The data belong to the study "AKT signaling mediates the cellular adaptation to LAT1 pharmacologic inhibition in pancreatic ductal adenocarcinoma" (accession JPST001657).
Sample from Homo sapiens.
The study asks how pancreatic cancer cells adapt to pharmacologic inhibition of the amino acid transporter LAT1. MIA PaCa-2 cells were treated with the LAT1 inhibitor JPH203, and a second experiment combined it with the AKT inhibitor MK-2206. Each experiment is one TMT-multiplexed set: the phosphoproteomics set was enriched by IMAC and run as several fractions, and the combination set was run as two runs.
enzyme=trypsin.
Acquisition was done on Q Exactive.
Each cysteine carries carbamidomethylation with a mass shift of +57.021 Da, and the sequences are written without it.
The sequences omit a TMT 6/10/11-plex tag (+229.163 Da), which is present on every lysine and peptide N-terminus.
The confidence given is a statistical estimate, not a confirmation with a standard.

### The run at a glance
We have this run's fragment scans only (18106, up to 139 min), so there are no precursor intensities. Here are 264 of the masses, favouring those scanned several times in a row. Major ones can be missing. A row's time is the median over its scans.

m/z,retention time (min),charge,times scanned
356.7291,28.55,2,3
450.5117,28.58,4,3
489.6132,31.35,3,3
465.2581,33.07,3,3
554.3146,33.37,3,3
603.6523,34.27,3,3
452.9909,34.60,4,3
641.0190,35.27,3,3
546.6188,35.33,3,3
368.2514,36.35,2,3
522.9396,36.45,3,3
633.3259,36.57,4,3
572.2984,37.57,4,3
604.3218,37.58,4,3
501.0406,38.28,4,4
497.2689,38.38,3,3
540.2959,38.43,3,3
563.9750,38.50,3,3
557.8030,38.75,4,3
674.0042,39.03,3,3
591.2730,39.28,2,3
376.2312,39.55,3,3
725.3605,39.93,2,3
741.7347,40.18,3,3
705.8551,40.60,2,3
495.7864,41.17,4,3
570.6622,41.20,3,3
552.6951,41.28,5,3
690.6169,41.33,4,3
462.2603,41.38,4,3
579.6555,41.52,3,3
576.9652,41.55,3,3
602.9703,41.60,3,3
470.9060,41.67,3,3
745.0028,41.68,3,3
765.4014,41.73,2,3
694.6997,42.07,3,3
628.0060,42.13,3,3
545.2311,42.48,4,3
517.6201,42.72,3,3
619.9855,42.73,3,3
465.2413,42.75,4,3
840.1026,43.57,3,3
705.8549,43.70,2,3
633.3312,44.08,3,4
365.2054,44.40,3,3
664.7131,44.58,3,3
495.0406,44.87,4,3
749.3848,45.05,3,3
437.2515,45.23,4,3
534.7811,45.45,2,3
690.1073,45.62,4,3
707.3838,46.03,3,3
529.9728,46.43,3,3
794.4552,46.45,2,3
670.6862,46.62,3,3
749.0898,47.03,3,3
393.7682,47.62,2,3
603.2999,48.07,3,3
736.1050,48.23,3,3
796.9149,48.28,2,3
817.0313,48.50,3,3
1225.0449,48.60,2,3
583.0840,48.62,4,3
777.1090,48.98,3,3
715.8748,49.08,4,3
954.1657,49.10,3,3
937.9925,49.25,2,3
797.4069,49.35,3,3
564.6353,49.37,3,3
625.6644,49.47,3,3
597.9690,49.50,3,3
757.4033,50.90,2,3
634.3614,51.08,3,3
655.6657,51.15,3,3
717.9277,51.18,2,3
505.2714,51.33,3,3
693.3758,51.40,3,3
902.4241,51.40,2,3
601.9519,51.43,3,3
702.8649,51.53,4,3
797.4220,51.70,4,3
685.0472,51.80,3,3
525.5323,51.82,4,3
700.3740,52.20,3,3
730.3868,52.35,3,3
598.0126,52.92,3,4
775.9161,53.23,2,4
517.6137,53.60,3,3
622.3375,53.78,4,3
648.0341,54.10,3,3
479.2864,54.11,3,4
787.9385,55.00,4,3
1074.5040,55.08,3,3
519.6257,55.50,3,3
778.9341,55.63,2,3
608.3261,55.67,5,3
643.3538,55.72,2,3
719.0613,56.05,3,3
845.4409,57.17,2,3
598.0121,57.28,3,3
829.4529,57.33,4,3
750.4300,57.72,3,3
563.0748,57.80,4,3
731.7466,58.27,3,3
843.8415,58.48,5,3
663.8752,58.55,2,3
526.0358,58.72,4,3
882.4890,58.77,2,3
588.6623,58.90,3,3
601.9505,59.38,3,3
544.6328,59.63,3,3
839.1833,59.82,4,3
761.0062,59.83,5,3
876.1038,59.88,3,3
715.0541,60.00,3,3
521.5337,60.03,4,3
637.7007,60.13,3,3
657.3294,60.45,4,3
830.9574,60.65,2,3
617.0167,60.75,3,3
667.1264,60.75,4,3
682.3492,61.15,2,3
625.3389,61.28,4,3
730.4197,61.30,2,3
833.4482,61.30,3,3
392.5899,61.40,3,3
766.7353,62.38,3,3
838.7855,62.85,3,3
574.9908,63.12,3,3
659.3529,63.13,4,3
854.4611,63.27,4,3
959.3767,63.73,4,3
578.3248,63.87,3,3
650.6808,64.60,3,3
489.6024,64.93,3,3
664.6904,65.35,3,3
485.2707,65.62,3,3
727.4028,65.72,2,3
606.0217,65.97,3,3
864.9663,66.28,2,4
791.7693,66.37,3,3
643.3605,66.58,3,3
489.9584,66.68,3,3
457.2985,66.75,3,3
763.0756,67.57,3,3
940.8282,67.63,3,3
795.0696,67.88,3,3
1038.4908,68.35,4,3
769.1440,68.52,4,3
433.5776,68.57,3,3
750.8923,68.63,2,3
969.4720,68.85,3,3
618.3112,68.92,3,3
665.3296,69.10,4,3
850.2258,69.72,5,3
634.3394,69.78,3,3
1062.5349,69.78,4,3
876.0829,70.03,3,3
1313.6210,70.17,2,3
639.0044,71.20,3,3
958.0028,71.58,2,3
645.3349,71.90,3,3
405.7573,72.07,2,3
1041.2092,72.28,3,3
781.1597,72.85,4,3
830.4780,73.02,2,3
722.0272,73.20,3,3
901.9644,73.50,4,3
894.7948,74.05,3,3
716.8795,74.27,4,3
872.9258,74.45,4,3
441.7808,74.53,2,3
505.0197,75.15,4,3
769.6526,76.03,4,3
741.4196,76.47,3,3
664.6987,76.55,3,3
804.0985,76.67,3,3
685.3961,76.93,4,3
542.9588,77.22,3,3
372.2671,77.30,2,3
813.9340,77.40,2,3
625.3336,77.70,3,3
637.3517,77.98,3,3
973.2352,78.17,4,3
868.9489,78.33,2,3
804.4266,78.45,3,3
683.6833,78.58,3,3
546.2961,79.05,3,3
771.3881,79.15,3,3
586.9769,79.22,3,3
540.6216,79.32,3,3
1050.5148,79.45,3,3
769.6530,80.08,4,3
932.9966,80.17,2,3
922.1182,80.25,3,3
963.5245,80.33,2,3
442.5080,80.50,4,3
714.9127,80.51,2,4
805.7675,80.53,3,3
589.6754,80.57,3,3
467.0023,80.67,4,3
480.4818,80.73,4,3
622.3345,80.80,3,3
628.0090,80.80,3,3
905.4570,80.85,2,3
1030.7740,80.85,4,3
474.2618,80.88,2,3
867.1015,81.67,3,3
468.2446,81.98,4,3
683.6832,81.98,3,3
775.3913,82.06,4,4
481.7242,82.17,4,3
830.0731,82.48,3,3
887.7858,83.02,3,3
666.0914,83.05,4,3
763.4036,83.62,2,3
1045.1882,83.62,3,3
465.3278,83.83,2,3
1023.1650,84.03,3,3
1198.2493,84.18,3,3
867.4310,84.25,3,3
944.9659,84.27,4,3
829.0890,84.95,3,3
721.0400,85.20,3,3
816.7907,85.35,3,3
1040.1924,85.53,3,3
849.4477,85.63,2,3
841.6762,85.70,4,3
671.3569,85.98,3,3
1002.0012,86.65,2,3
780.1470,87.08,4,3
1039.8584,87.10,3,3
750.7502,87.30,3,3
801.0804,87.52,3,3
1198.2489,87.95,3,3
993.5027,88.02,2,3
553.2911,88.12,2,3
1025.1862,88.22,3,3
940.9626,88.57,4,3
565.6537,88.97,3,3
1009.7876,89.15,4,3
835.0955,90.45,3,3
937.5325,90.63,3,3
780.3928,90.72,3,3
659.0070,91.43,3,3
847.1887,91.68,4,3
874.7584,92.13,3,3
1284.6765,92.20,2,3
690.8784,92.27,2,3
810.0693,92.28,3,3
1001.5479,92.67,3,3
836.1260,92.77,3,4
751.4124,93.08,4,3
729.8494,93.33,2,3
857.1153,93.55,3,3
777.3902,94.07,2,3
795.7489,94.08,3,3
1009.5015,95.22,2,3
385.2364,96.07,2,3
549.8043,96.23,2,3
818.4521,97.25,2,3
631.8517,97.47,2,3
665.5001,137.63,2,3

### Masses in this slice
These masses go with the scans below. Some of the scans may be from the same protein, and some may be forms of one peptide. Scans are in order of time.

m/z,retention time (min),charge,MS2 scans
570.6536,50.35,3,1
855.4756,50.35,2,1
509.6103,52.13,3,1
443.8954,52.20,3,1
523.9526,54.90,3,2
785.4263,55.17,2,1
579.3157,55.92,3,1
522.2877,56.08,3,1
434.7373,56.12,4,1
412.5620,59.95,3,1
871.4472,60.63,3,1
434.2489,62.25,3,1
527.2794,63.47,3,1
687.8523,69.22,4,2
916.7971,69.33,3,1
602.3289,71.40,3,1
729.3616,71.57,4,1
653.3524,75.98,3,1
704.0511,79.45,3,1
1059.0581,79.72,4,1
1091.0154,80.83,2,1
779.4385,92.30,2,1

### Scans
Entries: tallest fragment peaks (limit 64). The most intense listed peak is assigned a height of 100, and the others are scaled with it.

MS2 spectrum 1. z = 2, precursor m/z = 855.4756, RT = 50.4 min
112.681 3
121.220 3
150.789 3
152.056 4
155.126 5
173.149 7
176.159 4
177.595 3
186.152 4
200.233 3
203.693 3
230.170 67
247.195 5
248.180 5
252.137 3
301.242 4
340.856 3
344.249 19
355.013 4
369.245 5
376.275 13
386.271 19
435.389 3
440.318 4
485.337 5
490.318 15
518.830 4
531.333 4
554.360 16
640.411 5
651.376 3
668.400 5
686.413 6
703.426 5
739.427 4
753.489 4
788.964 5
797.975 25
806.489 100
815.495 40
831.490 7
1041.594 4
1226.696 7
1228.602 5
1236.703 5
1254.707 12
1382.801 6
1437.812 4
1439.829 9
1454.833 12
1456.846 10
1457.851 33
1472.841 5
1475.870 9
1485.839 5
Likeliest peptide: RVS[+79.9663]NIQNVNK
Estimated confidence: 0.99
Close rivals: -
From: Abnormal spindle-like microcephaly-associated protein (ASPM, Q8IZT6)
Ion assignments:
  230.170 whole tag
  376.275 y1
  386.271 b1
  485.337 b2
  490.318 y2
  554.360 b3-H3PO4
  668.400 b4-H3PO4
  703.426 y4
  806.489 prec-H3PO4++
  831.490 y5
  1041.594 y7-NH3
  1226.696 y9-H3PO4
  1236.703 b9-H3PO4

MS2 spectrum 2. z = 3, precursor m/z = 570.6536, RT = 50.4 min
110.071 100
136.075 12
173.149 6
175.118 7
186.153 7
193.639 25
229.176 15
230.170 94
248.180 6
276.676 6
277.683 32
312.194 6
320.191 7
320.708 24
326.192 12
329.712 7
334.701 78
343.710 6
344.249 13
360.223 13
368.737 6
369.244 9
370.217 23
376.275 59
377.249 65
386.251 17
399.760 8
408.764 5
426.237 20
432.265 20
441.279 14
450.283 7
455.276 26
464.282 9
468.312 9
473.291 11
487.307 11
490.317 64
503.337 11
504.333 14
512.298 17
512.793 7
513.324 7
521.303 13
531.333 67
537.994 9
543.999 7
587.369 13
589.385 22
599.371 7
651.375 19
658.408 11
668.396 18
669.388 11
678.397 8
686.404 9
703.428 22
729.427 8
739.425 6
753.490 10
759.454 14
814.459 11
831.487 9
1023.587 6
The same neutral mass as scan 1, in a different charge state and at about the same time. Recurring here: scan 1's y1, y2, y4 and y5.
Likeliest peptide: RVS[+79.9663]NIQNVNK
Estimated confidence: 0.99
Close rivals: -
From: Abnormal spindle-like microcephaly-associated protein (ASPM, Q8IZT6)
Ion assignments:
  193.639 b1++
  230.170 whole tag
  277.683 b3-H3PO4++
  334.701 b4-H3PO4++
  376.275 y1
  455.276 b6-H3PO4++
  468.312 b2-NH3
  473.291 y2-NH3
  490.317 y2
  512.298 b7-H3PO4++
  537.994 prec-H3PO4+++
  589.385 y3
  668.396 b4-H3PO4
  686.404 y4-NH3
  703.428 y4
  814.459 y5-NH3
  831.487 y5
  1023.587 b7-H3PO4

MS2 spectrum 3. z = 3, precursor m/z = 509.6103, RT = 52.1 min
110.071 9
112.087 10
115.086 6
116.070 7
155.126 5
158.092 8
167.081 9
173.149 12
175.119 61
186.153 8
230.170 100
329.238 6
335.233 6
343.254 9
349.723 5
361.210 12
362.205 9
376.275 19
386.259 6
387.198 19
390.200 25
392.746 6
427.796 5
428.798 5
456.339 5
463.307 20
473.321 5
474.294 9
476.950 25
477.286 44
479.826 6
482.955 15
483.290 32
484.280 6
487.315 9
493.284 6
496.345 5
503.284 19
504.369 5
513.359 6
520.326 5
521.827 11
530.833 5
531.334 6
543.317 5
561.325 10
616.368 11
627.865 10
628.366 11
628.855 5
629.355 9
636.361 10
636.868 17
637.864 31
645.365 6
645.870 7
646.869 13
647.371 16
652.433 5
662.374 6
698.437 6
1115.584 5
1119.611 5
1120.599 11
Likeliest peptide: CLIKS[+79.9663]PDR
Estimated confidence: 0.99
Close rivals: -
From: Nuclear pore complex protein Nup98-Nup96 (NUP98, P52948)
Ion assignments:
  112.087 imm. R-NH3
  158.092 y1-NH3
  175.119 y1
  230.170 whole tag
  362.205 a1
  387.198 y3
  390.200 b1
  476.950 prec-H3PO4+++
  487.315 b4++
  503.284 b2
  520.326 y7-H3PO4++
  521.827 b5-H3PO4++
  616.368 b3
  627.865 b7-H3PO4++
  628.366 b7-H3PO4++ 13C
  1119.611 y7-H2O
  1120.599 y7-NH3

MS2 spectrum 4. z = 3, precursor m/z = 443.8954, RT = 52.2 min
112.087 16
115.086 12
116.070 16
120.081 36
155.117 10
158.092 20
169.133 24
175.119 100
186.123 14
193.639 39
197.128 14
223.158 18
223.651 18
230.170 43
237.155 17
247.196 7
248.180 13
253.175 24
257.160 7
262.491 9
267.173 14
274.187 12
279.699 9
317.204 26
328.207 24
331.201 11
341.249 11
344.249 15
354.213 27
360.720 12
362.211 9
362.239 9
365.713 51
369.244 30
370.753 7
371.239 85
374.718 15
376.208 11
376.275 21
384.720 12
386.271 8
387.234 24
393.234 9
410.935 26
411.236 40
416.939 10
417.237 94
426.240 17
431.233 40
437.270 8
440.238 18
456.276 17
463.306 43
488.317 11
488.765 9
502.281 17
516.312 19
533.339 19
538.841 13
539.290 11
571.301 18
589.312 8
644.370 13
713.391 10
Likeliest peptide: RFQS[+79.9663]MPVR
Estimated confidence: 0.99
Close rivals: -
From: M-phase inducer phosphatase 2 (CDC25B, P30305)
Ion assignments:
  112.087 imm. R-NH3
  120.081 imm. F
  158.092 y1-NH3
  169.133 internal PV-CO
  175.119 y1
  186.123 y3++
  193.639 b1++
  197.128 internal PV
  230.170 whole tag
  257.160 y2-NH3
  267.173 b2++
  274.187 y2
  331.201 b3++
  354.213 y3-NH3
  365.713 b4-H3PO4++
  371.239 y3
  386.271 b1
  411.236 prec-H3PO4+++
  431.233 b5-H3PO4++
  502.281 y4
  516.312 b2-NH3
  533.339 b2
  571.301 y5-H3PO4
  644.370 b3-NH3

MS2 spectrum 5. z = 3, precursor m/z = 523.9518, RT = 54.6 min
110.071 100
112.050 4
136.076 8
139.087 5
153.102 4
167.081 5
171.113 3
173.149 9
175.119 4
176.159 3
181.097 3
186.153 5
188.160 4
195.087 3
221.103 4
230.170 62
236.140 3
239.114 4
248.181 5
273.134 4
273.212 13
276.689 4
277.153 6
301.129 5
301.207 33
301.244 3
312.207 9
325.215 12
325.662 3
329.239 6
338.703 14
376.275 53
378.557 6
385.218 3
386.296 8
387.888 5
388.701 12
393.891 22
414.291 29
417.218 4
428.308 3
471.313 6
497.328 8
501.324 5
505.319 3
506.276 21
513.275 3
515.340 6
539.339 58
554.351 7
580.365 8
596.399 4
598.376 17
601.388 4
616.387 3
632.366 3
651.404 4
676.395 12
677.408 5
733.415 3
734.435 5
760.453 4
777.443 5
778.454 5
Likeliest peptide: ALTT[+79.9663]PTHYK
Estimated confidence: 0.85
Close rivals: ALTTPT[+79.9663]HYK, 0.05; ALT[+79.9663]TPTHYK, 0.05
From: Nuclear pore complex protein Nup98-Nup96 (NUP98, P52948)
Ion assignments (first sequence):
  110.071 imm. H
  136.076 imm. Y
  221.103 internal TH-H2O
  230.170 whole tag
  239.114 internal TH
  273.134 internal HY-CO
  273.212 a1
  301.129 internal HY
  301.207 b1
  338.703 y3++
  376.275 y1
  386.296 a2
  414.291 b2
  497.328 b3-H2O
  515.340 b3
  539.339 y2
  598.376 b4-H3PO4
  676.395 y3
  777.443 y4

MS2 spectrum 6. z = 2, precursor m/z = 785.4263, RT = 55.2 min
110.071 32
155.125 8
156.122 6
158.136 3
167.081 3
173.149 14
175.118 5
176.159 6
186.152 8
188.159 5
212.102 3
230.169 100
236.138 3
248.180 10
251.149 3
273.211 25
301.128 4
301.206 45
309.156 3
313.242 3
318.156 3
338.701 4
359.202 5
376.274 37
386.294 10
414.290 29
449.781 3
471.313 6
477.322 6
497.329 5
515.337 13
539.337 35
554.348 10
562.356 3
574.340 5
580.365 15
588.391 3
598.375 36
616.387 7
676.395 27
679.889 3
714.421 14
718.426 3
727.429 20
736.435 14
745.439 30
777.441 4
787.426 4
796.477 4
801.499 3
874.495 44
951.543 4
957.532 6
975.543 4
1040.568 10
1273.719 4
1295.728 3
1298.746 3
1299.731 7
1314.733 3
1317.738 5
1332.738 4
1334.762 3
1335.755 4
Same neutral mass as scan 5, at another charge. Recurring here: that scan's b1, b2, b3, y1, y2, y3 and y4.
Likeliest peptide: ALTT[+79.9663]PTHYK
Estimated confidence: 0.95
Close rivals: -
From: Nuclear pore complex protein Nup98-Nup96 (NUP98, P52948)
Ion assignments:
  110.071 imm. H
  230.169 whole tag
  273.211 a1
  301.128 internal HY
  301.206 b1
  376.274 y1
  386.294 a2
  414.290 b2
  497.329 b3-H2O
  515.337 b3
  539.337 y2
  598.375 b4-H3PO4
  676.395 y3
  736.435 prec-H3PO4++
  777.441 y4
  796.477 b6-H3PO4
  874.495 y5
  957.532 y6-H3PO4

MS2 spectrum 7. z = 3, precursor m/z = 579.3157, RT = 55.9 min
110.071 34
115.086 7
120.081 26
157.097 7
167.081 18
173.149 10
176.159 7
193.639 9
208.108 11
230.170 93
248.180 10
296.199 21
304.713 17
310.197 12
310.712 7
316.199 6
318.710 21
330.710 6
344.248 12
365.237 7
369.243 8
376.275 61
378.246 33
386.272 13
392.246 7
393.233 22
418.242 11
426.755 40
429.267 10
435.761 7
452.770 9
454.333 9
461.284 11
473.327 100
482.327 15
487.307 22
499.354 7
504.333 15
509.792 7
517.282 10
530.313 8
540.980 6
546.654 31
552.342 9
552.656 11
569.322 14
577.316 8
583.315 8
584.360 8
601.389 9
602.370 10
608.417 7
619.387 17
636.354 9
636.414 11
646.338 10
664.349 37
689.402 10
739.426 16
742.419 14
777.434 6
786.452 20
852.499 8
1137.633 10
Likeliest peptide: RIHFS[+79.9663]PSEPK
Estimated confidence: 0.99
Close rivals: -
From: Abnormal spindle-like microcephaly-associated protein (ASPM, Q8IZT6)
Ion assignments:
  110.071 imm. H
  120.081 imm. F
  193.639 b1++
  230.170 whole tag
  310.197 b3-NH3++
  318.710 b3++
  376.275 y1
  386.272 b1
  392.246 b4++
  426.755 b5-H3PO4++
  473.327 y2
  482.327 b2-NH3
  499.354 b2
  546.654 prec-H3PO4+++
  583.315 b8-H3PO4++
  584.360 y3-H2O
  602.370 y3
  608.417 a3
  619.387 b3-NH3
  636.414 b3
  689.402 y4
  786.452 y5
  852.499 b5-H3PO4

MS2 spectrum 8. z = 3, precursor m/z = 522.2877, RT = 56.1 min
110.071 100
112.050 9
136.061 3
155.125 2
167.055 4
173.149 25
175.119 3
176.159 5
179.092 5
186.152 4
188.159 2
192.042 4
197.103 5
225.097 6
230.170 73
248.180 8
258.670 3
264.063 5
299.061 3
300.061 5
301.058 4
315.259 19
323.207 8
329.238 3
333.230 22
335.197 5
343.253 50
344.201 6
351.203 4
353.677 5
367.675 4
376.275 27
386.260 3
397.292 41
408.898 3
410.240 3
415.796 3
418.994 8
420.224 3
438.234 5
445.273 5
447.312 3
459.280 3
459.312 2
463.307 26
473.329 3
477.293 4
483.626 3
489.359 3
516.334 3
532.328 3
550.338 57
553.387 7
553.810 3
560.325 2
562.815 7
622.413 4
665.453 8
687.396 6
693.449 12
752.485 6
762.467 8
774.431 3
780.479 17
Likeliest peptide: LPIS[+79.9663]ASHSSK
Estimated confidence: 0.95
Close rivals: -
From: Nuclear pore complex protein Nup98-Nup96 (NUP98, P52948)
Ion assignments:
  110.071 imm. H
  197.103 internal SH-CO
  225.097 internal SH
  230.170 whole tag
  315.259 a1
  335.197 y4-H2O++
  343.253 b1
  344.201 y4++
  376.275 y1
  463.307 y2
  532.328 y3-H2O
  550.338 y3
  553.387 b3
  562.815 y9-H3PO4++
  622.413 b4-H3PO4
  687.396 y4
  693.449 b5-H3PO4
  774.431 y5
  780.479 b6-H3PO4

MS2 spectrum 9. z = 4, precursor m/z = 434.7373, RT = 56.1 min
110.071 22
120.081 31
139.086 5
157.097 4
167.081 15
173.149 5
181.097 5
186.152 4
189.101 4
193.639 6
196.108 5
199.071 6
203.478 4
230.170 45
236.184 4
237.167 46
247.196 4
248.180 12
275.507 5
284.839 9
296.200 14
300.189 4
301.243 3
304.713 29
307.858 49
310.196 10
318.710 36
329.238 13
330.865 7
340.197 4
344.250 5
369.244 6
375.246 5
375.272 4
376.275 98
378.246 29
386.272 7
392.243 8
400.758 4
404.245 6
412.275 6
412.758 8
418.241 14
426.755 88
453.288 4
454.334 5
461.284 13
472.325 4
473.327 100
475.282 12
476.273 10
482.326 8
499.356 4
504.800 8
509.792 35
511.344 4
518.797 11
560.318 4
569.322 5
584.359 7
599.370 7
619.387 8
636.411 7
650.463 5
Same neutral mass as scan 7, at another charge and at about the same time. Shared peaks include that scan's b1, b1++, b2, b3, b3++, b4++, y1 and y2.
Likeliest peptide: RIHFS[+79.9663]PSEPK
Estimated confidence: 0.99
Close rivals: -
From: Abnormal spindle-like microcephaly-associated protein (ASPM, Q8IZT6)
Ion assignments:
  110.071 imm. H
  120.081 imm. F
  193.639 b1++
  230.170 whole tag
  237.167 y2++
  310.196 b3-NH3++
  318.710 b3++
  376.275 y1
  386.272 b1
  392.243 b4++
  426.755 b5-H3PO4++
  473.327 y2
  475.282 b6-H3PO4++
  482.326 b2-NH3
  499.356 b2
  518.797 b7-H3PO4++
  584.359 y3-H2O
  619.387 b3-NH3
  636.411 b3

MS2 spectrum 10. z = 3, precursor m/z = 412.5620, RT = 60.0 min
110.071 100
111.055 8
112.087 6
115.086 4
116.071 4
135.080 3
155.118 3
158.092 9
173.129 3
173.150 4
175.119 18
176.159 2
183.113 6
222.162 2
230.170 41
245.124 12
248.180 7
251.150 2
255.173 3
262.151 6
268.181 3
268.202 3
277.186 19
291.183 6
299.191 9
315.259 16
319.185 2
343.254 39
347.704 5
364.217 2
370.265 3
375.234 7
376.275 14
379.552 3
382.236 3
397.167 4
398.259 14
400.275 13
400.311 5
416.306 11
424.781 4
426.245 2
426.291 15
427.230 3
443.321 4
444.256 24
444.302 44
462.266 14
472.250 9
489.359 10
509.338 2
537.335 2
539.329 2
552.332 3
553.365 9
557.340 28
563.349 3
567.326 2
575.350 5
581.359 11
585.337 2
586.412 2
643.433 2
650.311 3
Likeliest peptide: LTHLS[+79.9663]LSR
Estimated confidence: 0.99
Close rivals: -
From: M-phase inducer phosphatase 2 (CDC25B, P30305)
Ion assignments:
  110.071 imm. H
  112.087 imm. R-NH3
  158.092 y1-NH3
  175.119 y1
  230.170 whole tag
  245.124 y2-NH3
  251.150 internal HL
  262.151 y2
  291.183 b3++
  315.259 a1
  343.254 b1
  347.704 y6-H3PO4++
  375.234 y3
  382.236 b5-H3PO4++
  416.306 a2
  426.291 b2-H2O
  444.256 y4-H3PO4
  444.302 b2
  553.365 a3
  557.340 y5-H3PO4
  563.349 b3-H2O
  581.359 b3

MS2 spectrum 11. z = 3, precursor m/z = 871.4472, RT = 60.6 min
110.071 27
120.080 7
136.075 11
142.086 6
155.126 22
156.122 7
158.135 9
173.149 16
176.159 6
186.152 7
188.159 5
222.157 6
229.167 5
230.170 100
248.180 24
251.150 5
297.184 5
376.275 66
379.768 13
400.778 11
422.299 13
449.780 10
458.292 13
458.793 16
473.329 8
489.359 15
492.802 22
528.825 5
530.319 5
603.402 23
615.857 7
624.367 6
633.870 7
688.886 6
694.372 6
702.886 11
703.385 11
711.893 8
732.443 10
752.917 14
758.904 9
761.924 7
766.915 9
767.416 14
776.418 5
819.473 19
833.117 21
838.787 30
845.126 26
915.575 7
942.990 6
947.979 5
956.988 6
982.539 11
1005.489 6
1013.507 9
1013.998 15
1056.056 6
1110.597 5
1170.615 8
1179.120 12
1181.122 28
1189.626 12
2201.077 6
Likeliest peptide: GKRDS[+79.9663]GSFEQYSENIK
Estimated confidence: 0.60
Close rivals: GKRDSGS[+79.9663]FEQYSENIK, 0.40
From: Abnormal spindle-like microcephaly-associated protein (ASPM, Q8IZT6)
Ion assignments (first sequence):
  120.080 imm. F
  136.075 imm. Y
  230.170 whole tag
  376.275 y1
  400.778 b3++
  449.780 b4-NH3++
  458.292 b4++
  489.359 y2
  492.802 b5-H3PO4++
  603.402 y3
  702.886 b9-H3PO4++
  703.385 b9-H3PO4++ 13C
  732.443 y4
  766.915 b10-H3PO4++
  767.416 b10-H3PO4++ 13C
  819.473 y5
  838.787 prec-H3PO4+++
  915.575 b4
  982.539 y6
  1013.507 b14-H3PO4++
  1110.597 y7

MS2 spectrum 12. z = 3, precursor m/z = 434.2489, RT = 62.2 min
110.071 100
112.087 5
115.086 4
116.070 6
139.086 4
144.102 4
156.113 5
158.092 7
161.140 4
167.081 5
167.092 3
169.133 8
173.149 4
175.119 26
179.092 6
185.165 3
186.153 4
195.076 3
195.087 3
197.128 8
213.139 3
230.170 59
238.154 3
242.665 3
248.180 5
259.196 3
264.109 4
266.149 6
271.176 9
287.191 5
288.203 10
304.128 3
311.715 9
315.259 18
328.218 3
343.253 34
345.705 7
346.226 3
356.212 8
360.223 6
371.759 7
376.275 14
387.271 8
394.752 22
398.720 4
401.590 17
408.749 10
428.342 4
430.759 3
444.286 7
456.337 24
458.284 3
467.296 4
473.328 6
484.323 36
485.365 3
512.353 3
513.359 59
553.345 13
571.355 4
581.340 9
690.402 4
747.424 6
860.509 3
Likeliest peptide: LLGHS[+79.9663]PVLR
Estimated confidence: 0.99
Close rivals: -
From: M-phase inducer phosphatase 2 (CDC25B, P30305)
Ion assignments:
  110.071 imm. H
  112.087 imm. R-NH3
  158.092 y1-NH3
  167.092 internal GH-CO
  169.133 internal PV-CO
  175.119 y1
  195.087 internal GH
  197.128 internal PV
  230.170 whole tag
  242.665 y4++
  271.176 y2-NH3
  288.203 y2
  315.259 a1
  343.253 b1
  345.705 y6-H3PO4++
  360.223 b5-H3PO4++
  387.271 y3
  401.590 prec-H3PO4+++
  408.749 b6-H3PO4++
  428.342 a2
  430.759 y8-H3PO4++
  456.337 b2
  458.284 b7-H3PO4++
  467.296 y4-NH3
  484.323 y4
  485.365 a3
  513.359 b3
  553.345 y5-H3PO4
  690.402 y6-H3PO4
  747.424 y7-H3PO4
  860.509 y8-H3PO4

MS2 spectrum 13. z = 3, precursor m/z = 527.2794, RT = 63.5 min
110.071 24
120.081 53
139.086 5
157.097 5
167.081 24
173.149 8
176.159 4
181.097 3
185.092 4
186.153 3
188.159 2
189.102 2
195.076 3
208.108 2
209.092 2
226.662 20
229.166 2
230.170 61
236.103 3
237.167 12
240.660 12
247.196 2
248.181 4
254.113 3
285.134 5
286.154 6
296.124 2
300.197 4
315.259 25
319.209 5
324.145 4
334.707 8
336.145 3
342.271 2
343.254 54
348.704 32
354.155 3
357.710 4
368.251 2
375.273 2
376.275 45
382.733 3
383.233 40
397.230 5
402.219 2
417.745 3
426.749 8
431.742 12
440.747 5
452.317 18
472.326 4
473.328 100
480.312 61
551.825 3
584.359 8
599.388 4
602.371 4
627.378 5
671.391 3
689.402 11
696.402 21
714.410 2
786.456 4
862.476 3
Relative to scan 9, this peptide measures about 156.10 Da lighter. Shared peaks include that scan's y1, y2 and y2++. Moved by the same mass, divided by the ion's charge: that scan's b2 to 343.254 (b1 here), b3 to 480.312 (b2 here), b3++ to 240.660 (b2++ here).
Likeliest peptide: IHFS[+79.9663]PSEPK
Estimated confidence: 0.99
Close rivals: -
From: Abnormal spindle-like microcephaly-associated protein (ASPM, Q8IZT6)
Ion assignments:
  110.071 imm. H
  120.081 imm. F
  157.097 internal PS-CO
  167.081 internal PS-H2O
  185.092 internal PS
  230.170 whole tag
  237.167 y2++
  240.660 b2++
  285.134 internal HF
  315.259 a1
  343.254 b1
  348.704 b4-H3PO4++
  376.275 y1
  397.230 b5-H3PO4++
  440.747 b6-H3PO4++
  452.317 a2
  473.328 y2
  480.312 b2
  584.359 y3-H2O
  599.388 a3
  602.371 y3
  627.378 b3
  671.391 y4-H2O
  689.402 y4
  696.402 b4-H3PO4
  786.456 y5

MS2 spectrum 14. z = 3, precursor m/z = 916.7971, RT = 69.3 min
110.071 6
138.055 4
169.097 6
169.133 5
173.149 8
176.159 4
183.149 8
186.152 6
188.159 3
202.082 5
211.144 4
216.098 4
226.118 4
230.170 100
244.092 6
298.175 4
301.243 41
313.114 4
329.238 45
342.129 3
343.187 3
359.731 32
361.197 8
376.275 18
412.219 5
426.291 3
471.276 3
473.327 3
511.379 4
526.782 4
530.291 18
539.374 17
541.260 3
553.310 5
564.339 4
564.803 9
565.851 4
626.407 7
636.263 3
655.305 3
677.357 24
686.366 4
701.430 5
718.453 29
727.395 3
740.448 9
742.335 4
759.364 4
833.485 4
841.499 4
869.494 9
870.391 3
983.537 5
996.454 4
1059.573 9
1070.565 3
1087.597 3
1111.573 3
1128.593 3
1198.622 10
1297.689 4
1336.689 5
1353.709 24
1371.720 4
Likeliest peptide: VPLSNENSQVPQS[+79.9663]PEDWRK
Estimated confidence: 0.99
Close rivals: -
From: Abnormal spindle-like microcephaly-associated protein (ASPM, Q8IZT6)
Ion assignments:
  183.149 internal PL-CO
  202.082 internal SN
  211.144 internal PL
  216.098 internal SQ
  226.118 internal PQ
  230.170 whole tag
  244.092 internal NE
  298.175 internal PLS
  301.243 a1
  329.238 b1
  342.129 internal PED
  343.187 internal WR
  359.731 y3++
  376.275 y1
  412.219 internal PLSN
  426.291 b2
  511.379 a3
  530.291 y6++
  539.374 b3
  541.260 internal PLSNE
  564.803 y7-H3PO4++
  626.407 b4
  655.305 internal PLSNEN
  677.357 y9-H3PO4++
  701.430 y3-NH3
  718.453 y3
  740.448 b5
  833.485 y4
  841.499 a6
  869.494 b6
  983.537 b7
  996.454 y14-NH3++
  1059.573 y6
  1070.565 b8
  1128.593 y7-H3PO4
  1198.622 b9
  1297.689 b10
  1353.709 y9-H3PO4

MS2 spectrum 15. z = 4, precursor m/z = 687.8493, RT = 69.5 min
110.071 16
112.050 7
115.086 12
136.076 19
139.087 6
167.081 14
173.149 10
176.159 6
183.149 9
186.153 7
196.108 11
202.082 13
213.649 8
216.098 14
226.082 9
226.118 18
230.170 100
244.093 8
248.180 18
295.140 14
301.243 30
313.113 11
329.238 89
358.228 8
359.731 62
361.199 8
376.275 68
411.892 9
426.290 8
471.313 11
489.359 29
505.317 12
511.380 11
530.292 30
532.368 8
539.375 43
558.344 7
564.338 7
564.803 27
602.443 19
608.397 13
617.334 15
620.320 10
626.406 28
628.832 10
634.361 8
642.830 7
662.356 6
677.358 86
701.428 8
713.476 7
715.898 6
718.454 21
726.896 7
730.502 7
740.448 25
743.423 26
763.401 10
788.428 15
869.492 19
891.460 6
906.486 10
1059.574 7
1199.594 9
The same neutral mass as scan 14, at another charge and at about the same time. Recurring here: scan 14's b4, b5, b6, y1, y3, y3++, y6 and y6++.
Likeliest peptide: VPLSNENSQVPQS[+79.9663]PEDWRK
Estimated confidence: 0.99
Close rivals: -
From: Abnormal spindle-like microcephaly-associated protein (ASPM, Q8IZT6)
Ion assignments:
  202.082 internal SN
  216.098 internal SQ
  226.082 internal NE-H2O
  226.118 internal PQ
  230.170 whole tag
  244.093 internal NE
  301.243 a1
  329.238 b1
  359.731 y3++
  376.275 y1
  426.290 b2
  511.380 a3
  530.292 y6++
  539.375 b3
  564.803 y7-H3PO4++
  608.397 b4-H2O
  626.406 b4
  628.832 y8-H3PO4++
  677.358 y9-H3PO4++
  701.428 y3-NH3
  718.454 y3
  726.896 y10-H3PO4++
  740.448 b5
  869.492 b6
  891.460 y13-H3PO4++
  1059.574 y6

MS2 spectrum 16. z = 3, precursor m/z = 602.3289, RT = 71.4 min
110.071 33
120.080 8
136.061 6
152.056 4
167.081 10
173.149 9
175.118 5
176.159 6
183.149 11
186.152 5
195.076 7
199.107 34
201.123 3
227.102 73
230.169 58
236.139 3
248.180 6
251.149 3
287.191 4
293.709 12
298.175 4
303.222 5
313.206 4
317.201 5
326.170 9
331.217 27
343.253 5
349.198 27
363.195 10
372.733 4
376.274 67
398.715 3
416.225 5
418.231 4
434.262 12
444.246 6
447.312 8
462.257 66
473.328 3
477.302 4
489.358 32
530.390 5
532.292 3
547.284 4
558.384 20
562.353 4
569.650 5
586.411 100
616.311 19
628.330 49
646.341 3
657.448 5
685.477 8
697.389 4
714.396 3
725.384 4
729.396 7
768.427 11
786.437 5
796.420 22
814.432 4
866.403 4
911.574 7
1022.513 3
Likeliest peptide: TMPS[+79.9663]PAPEVPLK
Estimated confidence: 0.99
Close rivals: -
From: Nuclear pore complex protein Nup98-Nup96 (NUP98, P52948)
Ion assignments:
  199.107 internal PE-CO
  227.102 internal PE
  230.169 whole tag
  293.709 y3++
  303.222 a1
  326.170 internal PEV
  331.217 b1
  376.274 y1
  416.225 y9+++
  434.262 a2
  444.246 b2-H2O
  462.257 b2
  489.358 y2
  586.411 y3
  628.330 b4-H3PO4
  685.477 y4
  725.384 b5-H3PO4
  796.420 b6-H3PO4
  911.574 y6
  1022.513 b8-H3PO4

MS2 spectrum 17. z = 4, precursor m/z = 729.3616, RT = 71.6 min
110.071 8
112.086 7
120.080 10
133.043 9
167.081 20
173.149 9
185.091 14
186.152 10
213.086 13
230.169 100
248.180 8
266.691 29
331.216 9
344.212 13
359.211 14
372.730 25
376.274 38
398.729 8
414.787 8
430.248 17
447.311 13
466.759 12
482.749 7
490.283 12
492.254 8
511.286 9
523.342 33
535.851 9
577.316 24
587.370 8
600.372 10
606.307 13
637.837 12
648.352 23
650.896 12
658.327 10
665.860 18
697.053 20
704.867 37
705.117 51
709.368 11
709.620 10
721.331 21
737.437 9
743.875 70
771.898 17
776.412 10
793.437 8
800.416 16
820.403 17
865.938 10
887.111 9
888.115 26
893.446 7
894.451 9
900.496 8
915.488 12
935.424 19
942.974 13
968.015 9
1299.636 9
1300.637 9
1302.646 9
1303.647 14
Likeliest peptide: EAFAQRPSSAPDLMCLS[+79.9663]PDRK
Estimated confidence: 0.99
Close rivals: -
From: M-phase inducer phosphatase 2 (CDC25B, P30305)
Ion assignments:
  112.086 imm. R-NH3
  120.080 imm. F
  133.043 imm. C(cam)
  167.081 internal PS-H2O
  185.091 internal PS
  213.086 internal PD
  230.169 whole tag
  266.691 y2++
  331.216 a1
  359.211 b1
  372.730 y4++
  376.274 y1
  430.248 b2
  466.759 b6++
  577.316 b3
  637.837 b10++
  648.352 b4
  665.860 y9-H3PO4++
  704.867 prec-H3PO4++++
  705.117 prec-H3PO4++++ 13C
  743.875 b12++
  771.898 y11-H3PO4++
  776.412 b5
  800.416 b13++
  865.938 b14++
  893.446 y5-H2O
  894.451 y14-H3PO4++
  915.488 b6-NH3
  942.974 y15-H3PO4++

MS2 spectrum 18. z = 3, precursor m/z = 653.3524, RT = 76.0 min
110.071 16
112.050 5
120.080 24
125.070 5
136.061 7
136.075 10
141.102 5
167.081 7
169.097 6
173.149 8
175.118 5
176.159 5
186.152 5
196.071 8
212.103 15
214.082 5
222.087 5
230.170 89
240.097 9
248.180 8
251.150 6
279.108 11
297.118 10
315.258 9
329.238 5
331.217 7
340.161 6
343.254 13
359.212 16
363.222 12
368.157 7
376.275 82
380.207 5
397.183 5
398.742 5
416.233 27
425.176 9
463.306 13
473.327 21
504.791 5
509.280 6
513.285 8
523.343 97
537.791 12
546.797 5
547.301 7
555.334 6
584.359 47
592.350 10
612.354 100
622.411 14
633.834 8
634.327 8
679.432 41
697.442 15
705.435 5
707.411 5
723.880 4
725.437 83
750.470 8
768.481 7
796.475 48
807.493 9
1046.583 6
Likeliest peptide: EGPVLATS[+79.9663]SGAGVFK
Estimated confidence: 0.50
Close rivals: EGPVLATSS[+79.9663]GAGVFK, 0.30; EGPVLAT[+79.9663]SSGAGVFK, 0.15
From: Serine/threonine-protein kinase WNK1 (WNK1, Q9H4A3)
Ion assignments (first sequence):
  120.080 imm. F
  230.170 whole tag
  331.217 a1
  359.212 b1
  376.275 y1
  416.233 b2
  513.285 b3
  523.343 y2
  584.359 a4
  612.354 b4
  622.411 y3
  679.432 y4
  697.442 a5
  725.437 b5
  750.470 y5
  768.481 a6
  796.475 b6
  807.493 y6

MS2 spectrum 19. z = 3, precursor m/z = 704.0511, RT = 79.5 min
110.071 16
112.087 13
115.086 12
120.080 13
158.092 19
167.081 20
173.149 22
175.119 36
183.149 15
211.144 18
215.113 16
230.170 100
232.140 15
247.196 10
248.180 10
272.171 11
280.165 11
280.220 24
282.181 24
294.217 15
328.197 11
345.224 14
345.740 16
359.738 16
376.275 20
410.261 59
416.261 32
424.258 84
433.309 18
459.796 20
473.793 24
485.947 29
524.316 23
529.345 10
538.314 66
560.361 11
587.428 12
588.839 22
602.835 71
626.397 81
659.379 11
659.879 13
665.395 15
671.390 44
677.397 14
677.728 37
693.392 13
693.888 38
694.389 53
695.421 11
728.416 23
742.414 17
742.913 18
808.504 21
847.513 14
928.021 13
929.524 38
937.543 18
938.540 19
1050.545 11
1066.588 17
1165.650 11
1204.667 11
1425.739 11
Likeliest peptide: KMEVEELS[+79.9663]PLALGR
Estimated confidence: 0.99
Close rivals: -
From: M-phase inducer phosphatase 2 (CDC25B, P30305)
Ion assignments:
  112.087 imm. R-NH3
  158.092 y1-NH3
  175.119 y1
  183.149 internal PL-CO
  211.144 internal PL
  215.113 y2-NH3
  230.170 whole tag
  232.140 y2
  282.181 internal PLA
  294.217 b1++
  328.197 y3-NH3
  345.224 y3
  359.738 b2++
  416.261 y4
  424.258 b3++
  473.793 b4++
  529.345 y5
  538.314 b5++
  587.428 b1
  602.835 b6++
  626.397 y6
  659.379 b7++
  659.879 b7++ 13C
  671.390 prec-H3PO4+++
  693.888 b8-H3PO4++
  694.389 b8-H3PO4++ 13C
  695.421 y7-H3PO4
  742.414 b9-H3PO4++
  742.913 b9-H3PO4++ 13C
  808.504 y8-H3PO4
  847.513 b3
  937.543 y9-H3PO4
  938.540 y9-H3PO4 13C
  1066.588 y10-H3PO4
  1165.650 y11-H3PO4
  1204.667 b6
  1425.739 y13-H3PO4

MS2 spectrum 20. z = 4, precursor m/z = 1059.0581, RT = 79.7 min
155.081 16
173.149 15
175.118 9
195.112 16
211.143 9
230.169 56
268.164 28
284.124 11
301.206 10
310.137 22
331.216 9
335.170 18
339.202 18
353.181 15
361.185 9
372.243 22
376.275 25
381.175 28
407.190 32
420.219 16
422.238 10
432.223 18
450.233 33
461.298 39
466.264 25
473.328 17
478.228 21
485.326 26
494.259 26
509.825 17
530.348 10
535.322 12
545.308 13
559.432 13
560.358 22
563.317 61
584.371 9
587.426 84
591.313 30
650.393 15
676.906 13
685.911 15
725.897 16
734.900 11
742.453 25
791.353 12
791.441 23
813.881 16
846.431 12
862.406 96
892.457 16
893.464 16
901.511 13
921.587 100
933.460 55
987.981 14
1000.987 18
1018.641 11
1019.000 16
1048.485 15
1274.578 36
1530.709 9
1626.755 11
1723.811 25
Likeliest peptide: KPPGT[+79.9663]PPPSALPLGAPPPDALPPGPTPEDSPSLETGSR
Estimated confidence: 0.90
Close rivals: -
From: Golgi reassembly-stacking protein 1 (GORASP1, Q9BQQ3)
Ion assignments:
  155.081 internal PG
  175.118 y1
  195.112 internal PP
  211.143 internal LP
  230.169 whole tag
  268.164 internal PLG
  284.124 internal PDA
  310.137 internal PPD
  339.202 internal PLGA
  353.181 internal PPSA
  381.175 internal PPDA
  407.190 internal PPPD
  420.219 y4
  450.233 internal PPPSA
  461.298 b5-H3PO4++
  466.264 internal PPSAL
  478.228 internal PPPDA
  494.259 internal PPDAL
  509.825 b6-H3PO4++
  559.432 a1
  563.317 internal PPPSAL
  587.426 b1
  591.313 internal PPPDAL
  650.393 b9-H3PO4++
  685.911 b10-H3PO4++
  725.897 b10-H2O++
  734.900 b10++
  742.453 b11-H3PO4++
  791.441 b11++
  813.881 y16++
  846.431 y8
  862.406 y17++
  921.587 b5-H3PO4
  933.460 y9
  1018.641 b6-H3PO4
  1048.485 y10
  1274.578 y12
  1626.755 y16
  1723.811 y17

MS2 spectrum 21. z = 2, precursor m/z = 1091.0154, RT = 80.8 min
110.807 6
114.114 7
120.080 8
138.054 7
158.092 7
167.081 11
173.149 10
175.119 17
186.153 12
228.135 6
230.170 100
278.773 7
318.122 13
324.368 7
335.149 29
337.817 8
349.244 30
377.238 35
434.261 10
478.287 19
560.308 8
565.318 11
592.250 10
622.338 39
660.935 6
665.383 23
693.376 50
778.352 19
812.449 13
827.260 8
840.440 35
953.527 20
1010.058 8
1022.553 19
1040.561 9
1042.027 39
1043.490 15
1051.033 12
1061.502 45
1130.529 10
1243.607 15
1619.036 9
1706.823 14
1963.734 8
Likeliest peptide: FTSGAFLS[+79.9663]PSVSVQECR
Estimated confidence: 0.80
Close rivals: FTSGAFLSPS[+79.9663]VSVQECR, 0.20
From: Nuclear pore complex protein Nup98-Nup96 (NUP98, P52948)
Ion assignments (first sequence):
  120.080 imm. F
  158.092 y1-NH3
  175.119 y1
  228.135 internal VQ
  230.170 whole tag
  318.122 y2-NH3
  335.149 y2
  349.244 a1
  377.238 b1
  478.287 b2
  565.318 b3
  592.250 y4
  622.338 b4
  665.383 a5
  693.376 b5
  778.352 y6
  812.449 a6
  840.440 b6
  953.527 b7
  1022.553 b8-H3PO4
  1042.027 prec-H3PO4++
  1043.490 y9-H2O
  1061.502 y9
  1130.529 y10-H3PO4
  1243.607 y11-H3PO4
  1706.823 y16-H3PO4

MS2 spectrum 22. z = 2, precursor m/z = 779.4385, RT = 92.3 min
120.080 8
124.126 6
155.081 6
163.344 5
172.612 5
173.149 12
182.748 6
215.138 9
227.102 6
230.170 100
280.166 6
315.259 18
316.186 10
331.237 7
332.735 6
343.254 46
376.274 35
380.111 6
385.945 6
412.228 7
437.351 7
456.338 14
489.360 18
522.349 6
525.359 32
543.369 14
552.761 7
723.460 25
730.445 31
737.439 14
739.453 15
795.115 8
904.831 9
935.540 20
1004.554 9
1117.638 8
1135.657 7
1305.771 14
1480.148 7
Likeliest peptide: ILS[+79.9663]PDSFIK
Estimated confidence: 0.99
Close rivals: -
From: Abnormal spindle-like microcephaly-associated protein (ASPM, Q8IZT6)
Ion assignments:
  120.080 imm. F
  230.170 whole tag
  315.259 a1
  343.254 b1
  376.274 y1
  456.338 b2
  489.360 y2
  525.359 b3-H3PO4
  723.460 y4
  730.445 prec-H3PO4++
  737.439 b5-H3PO4
  935.540 y6
  1004.554 y7-H3PO4
  1117.638 y8-H3PO4

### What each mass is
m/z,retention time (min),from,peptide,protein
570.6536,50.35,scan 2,RVS[+79.9663]NIQNVNK,ASPM
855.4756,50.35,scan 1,RVS[+79.9663]NIQNVNK,ASPM
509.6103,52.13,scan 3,CLIKS[+79.9663]PDR,NUP98
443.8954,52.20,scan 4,RFQS[+79.9663]MPVR,CDC25B
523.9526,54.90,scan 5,ALTT[+79.9663]PTHYK (site uncertain),NUP98
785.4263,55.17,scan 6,ALTT[+79.9663]PTHYK,NUP98
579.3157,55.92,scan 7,RIHFS[+79.9663]PSEPK,ASPM
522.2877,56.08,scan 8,LPIS[+79.9663]ASHSSK,NUP98
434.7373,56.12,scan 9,RIHFS[+79.9663]PSEPK,ASPM
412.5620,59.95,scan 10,LTHLS[+79.9663]LSR,CDC25B
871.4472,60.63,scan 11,GKRDS[+79.9663]GSFEQYSENIK (site uncertain),ASPM
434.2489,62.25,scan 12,LLGHS[+79.9663]PVLR,CDC25B
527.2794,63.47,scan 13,IHFS[+79.9663]PSEPK,ASPM
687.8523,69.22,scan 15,VPLSNENSQVPQS[+79.9663]PEDWRK,ASPM
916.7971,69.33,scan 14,VPLSNENSQVPQS[+79.9663]PEDWRK,ASPM
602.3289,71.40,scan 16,TMPS[+79.9663]PAPEVPLK,NUP98
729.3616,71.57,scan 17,EAFAQRPSSAPDLMCLS[+79.9663]PDRK,CDC25B
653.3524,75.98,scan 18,EGPVLATS[+79.9663]SGAGVFK (site uncertain),WNK1
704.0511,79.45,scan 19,KMEVEELS[+79.9663]PLALGR,CDC25B
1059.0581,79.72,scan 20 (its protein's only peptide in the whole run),KPPGT[+79.9663]PPPSALPLGAPPPDALPPGPTPEDSPSLETGSR,GORASP1 (rests on one peptide)
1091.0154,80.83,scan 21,FTSGAFLS[+79.9663]PSVSVQECR (site uncertain),NUP98
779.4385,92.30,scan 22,ILS[+79.9663]PDSFIK,ASPM

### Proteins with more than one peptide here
- Scans 1, 2, 7, 9, 11, 13, 14, 15 and 22: 6 peptides of Abnormal spindle-like microcephaly-associated protein (ASPM, Q8IZT6). These scans cover residues 168-177, 365-373, 413-431, 601-610 and 1099-1114 of its 3477 residues.
- Scans 3, 5, 6, 8, 16 and 21: 5 peptides of Nuclear pore complex protein Nup98-Nup96 (NUP98, P52948). These scans cover residues 543-551, 835-842, 1031-1040, 1053-1069 and 1096-1107 of its 1817 residues.
- Scans 4, 10, 12, 17 and 19: 5 peptides of M-phase inducer phosphatase 2 (CDC25B, P30305). These scans cover residues 85-92, 148-164 and 222-255 of its 580 residues.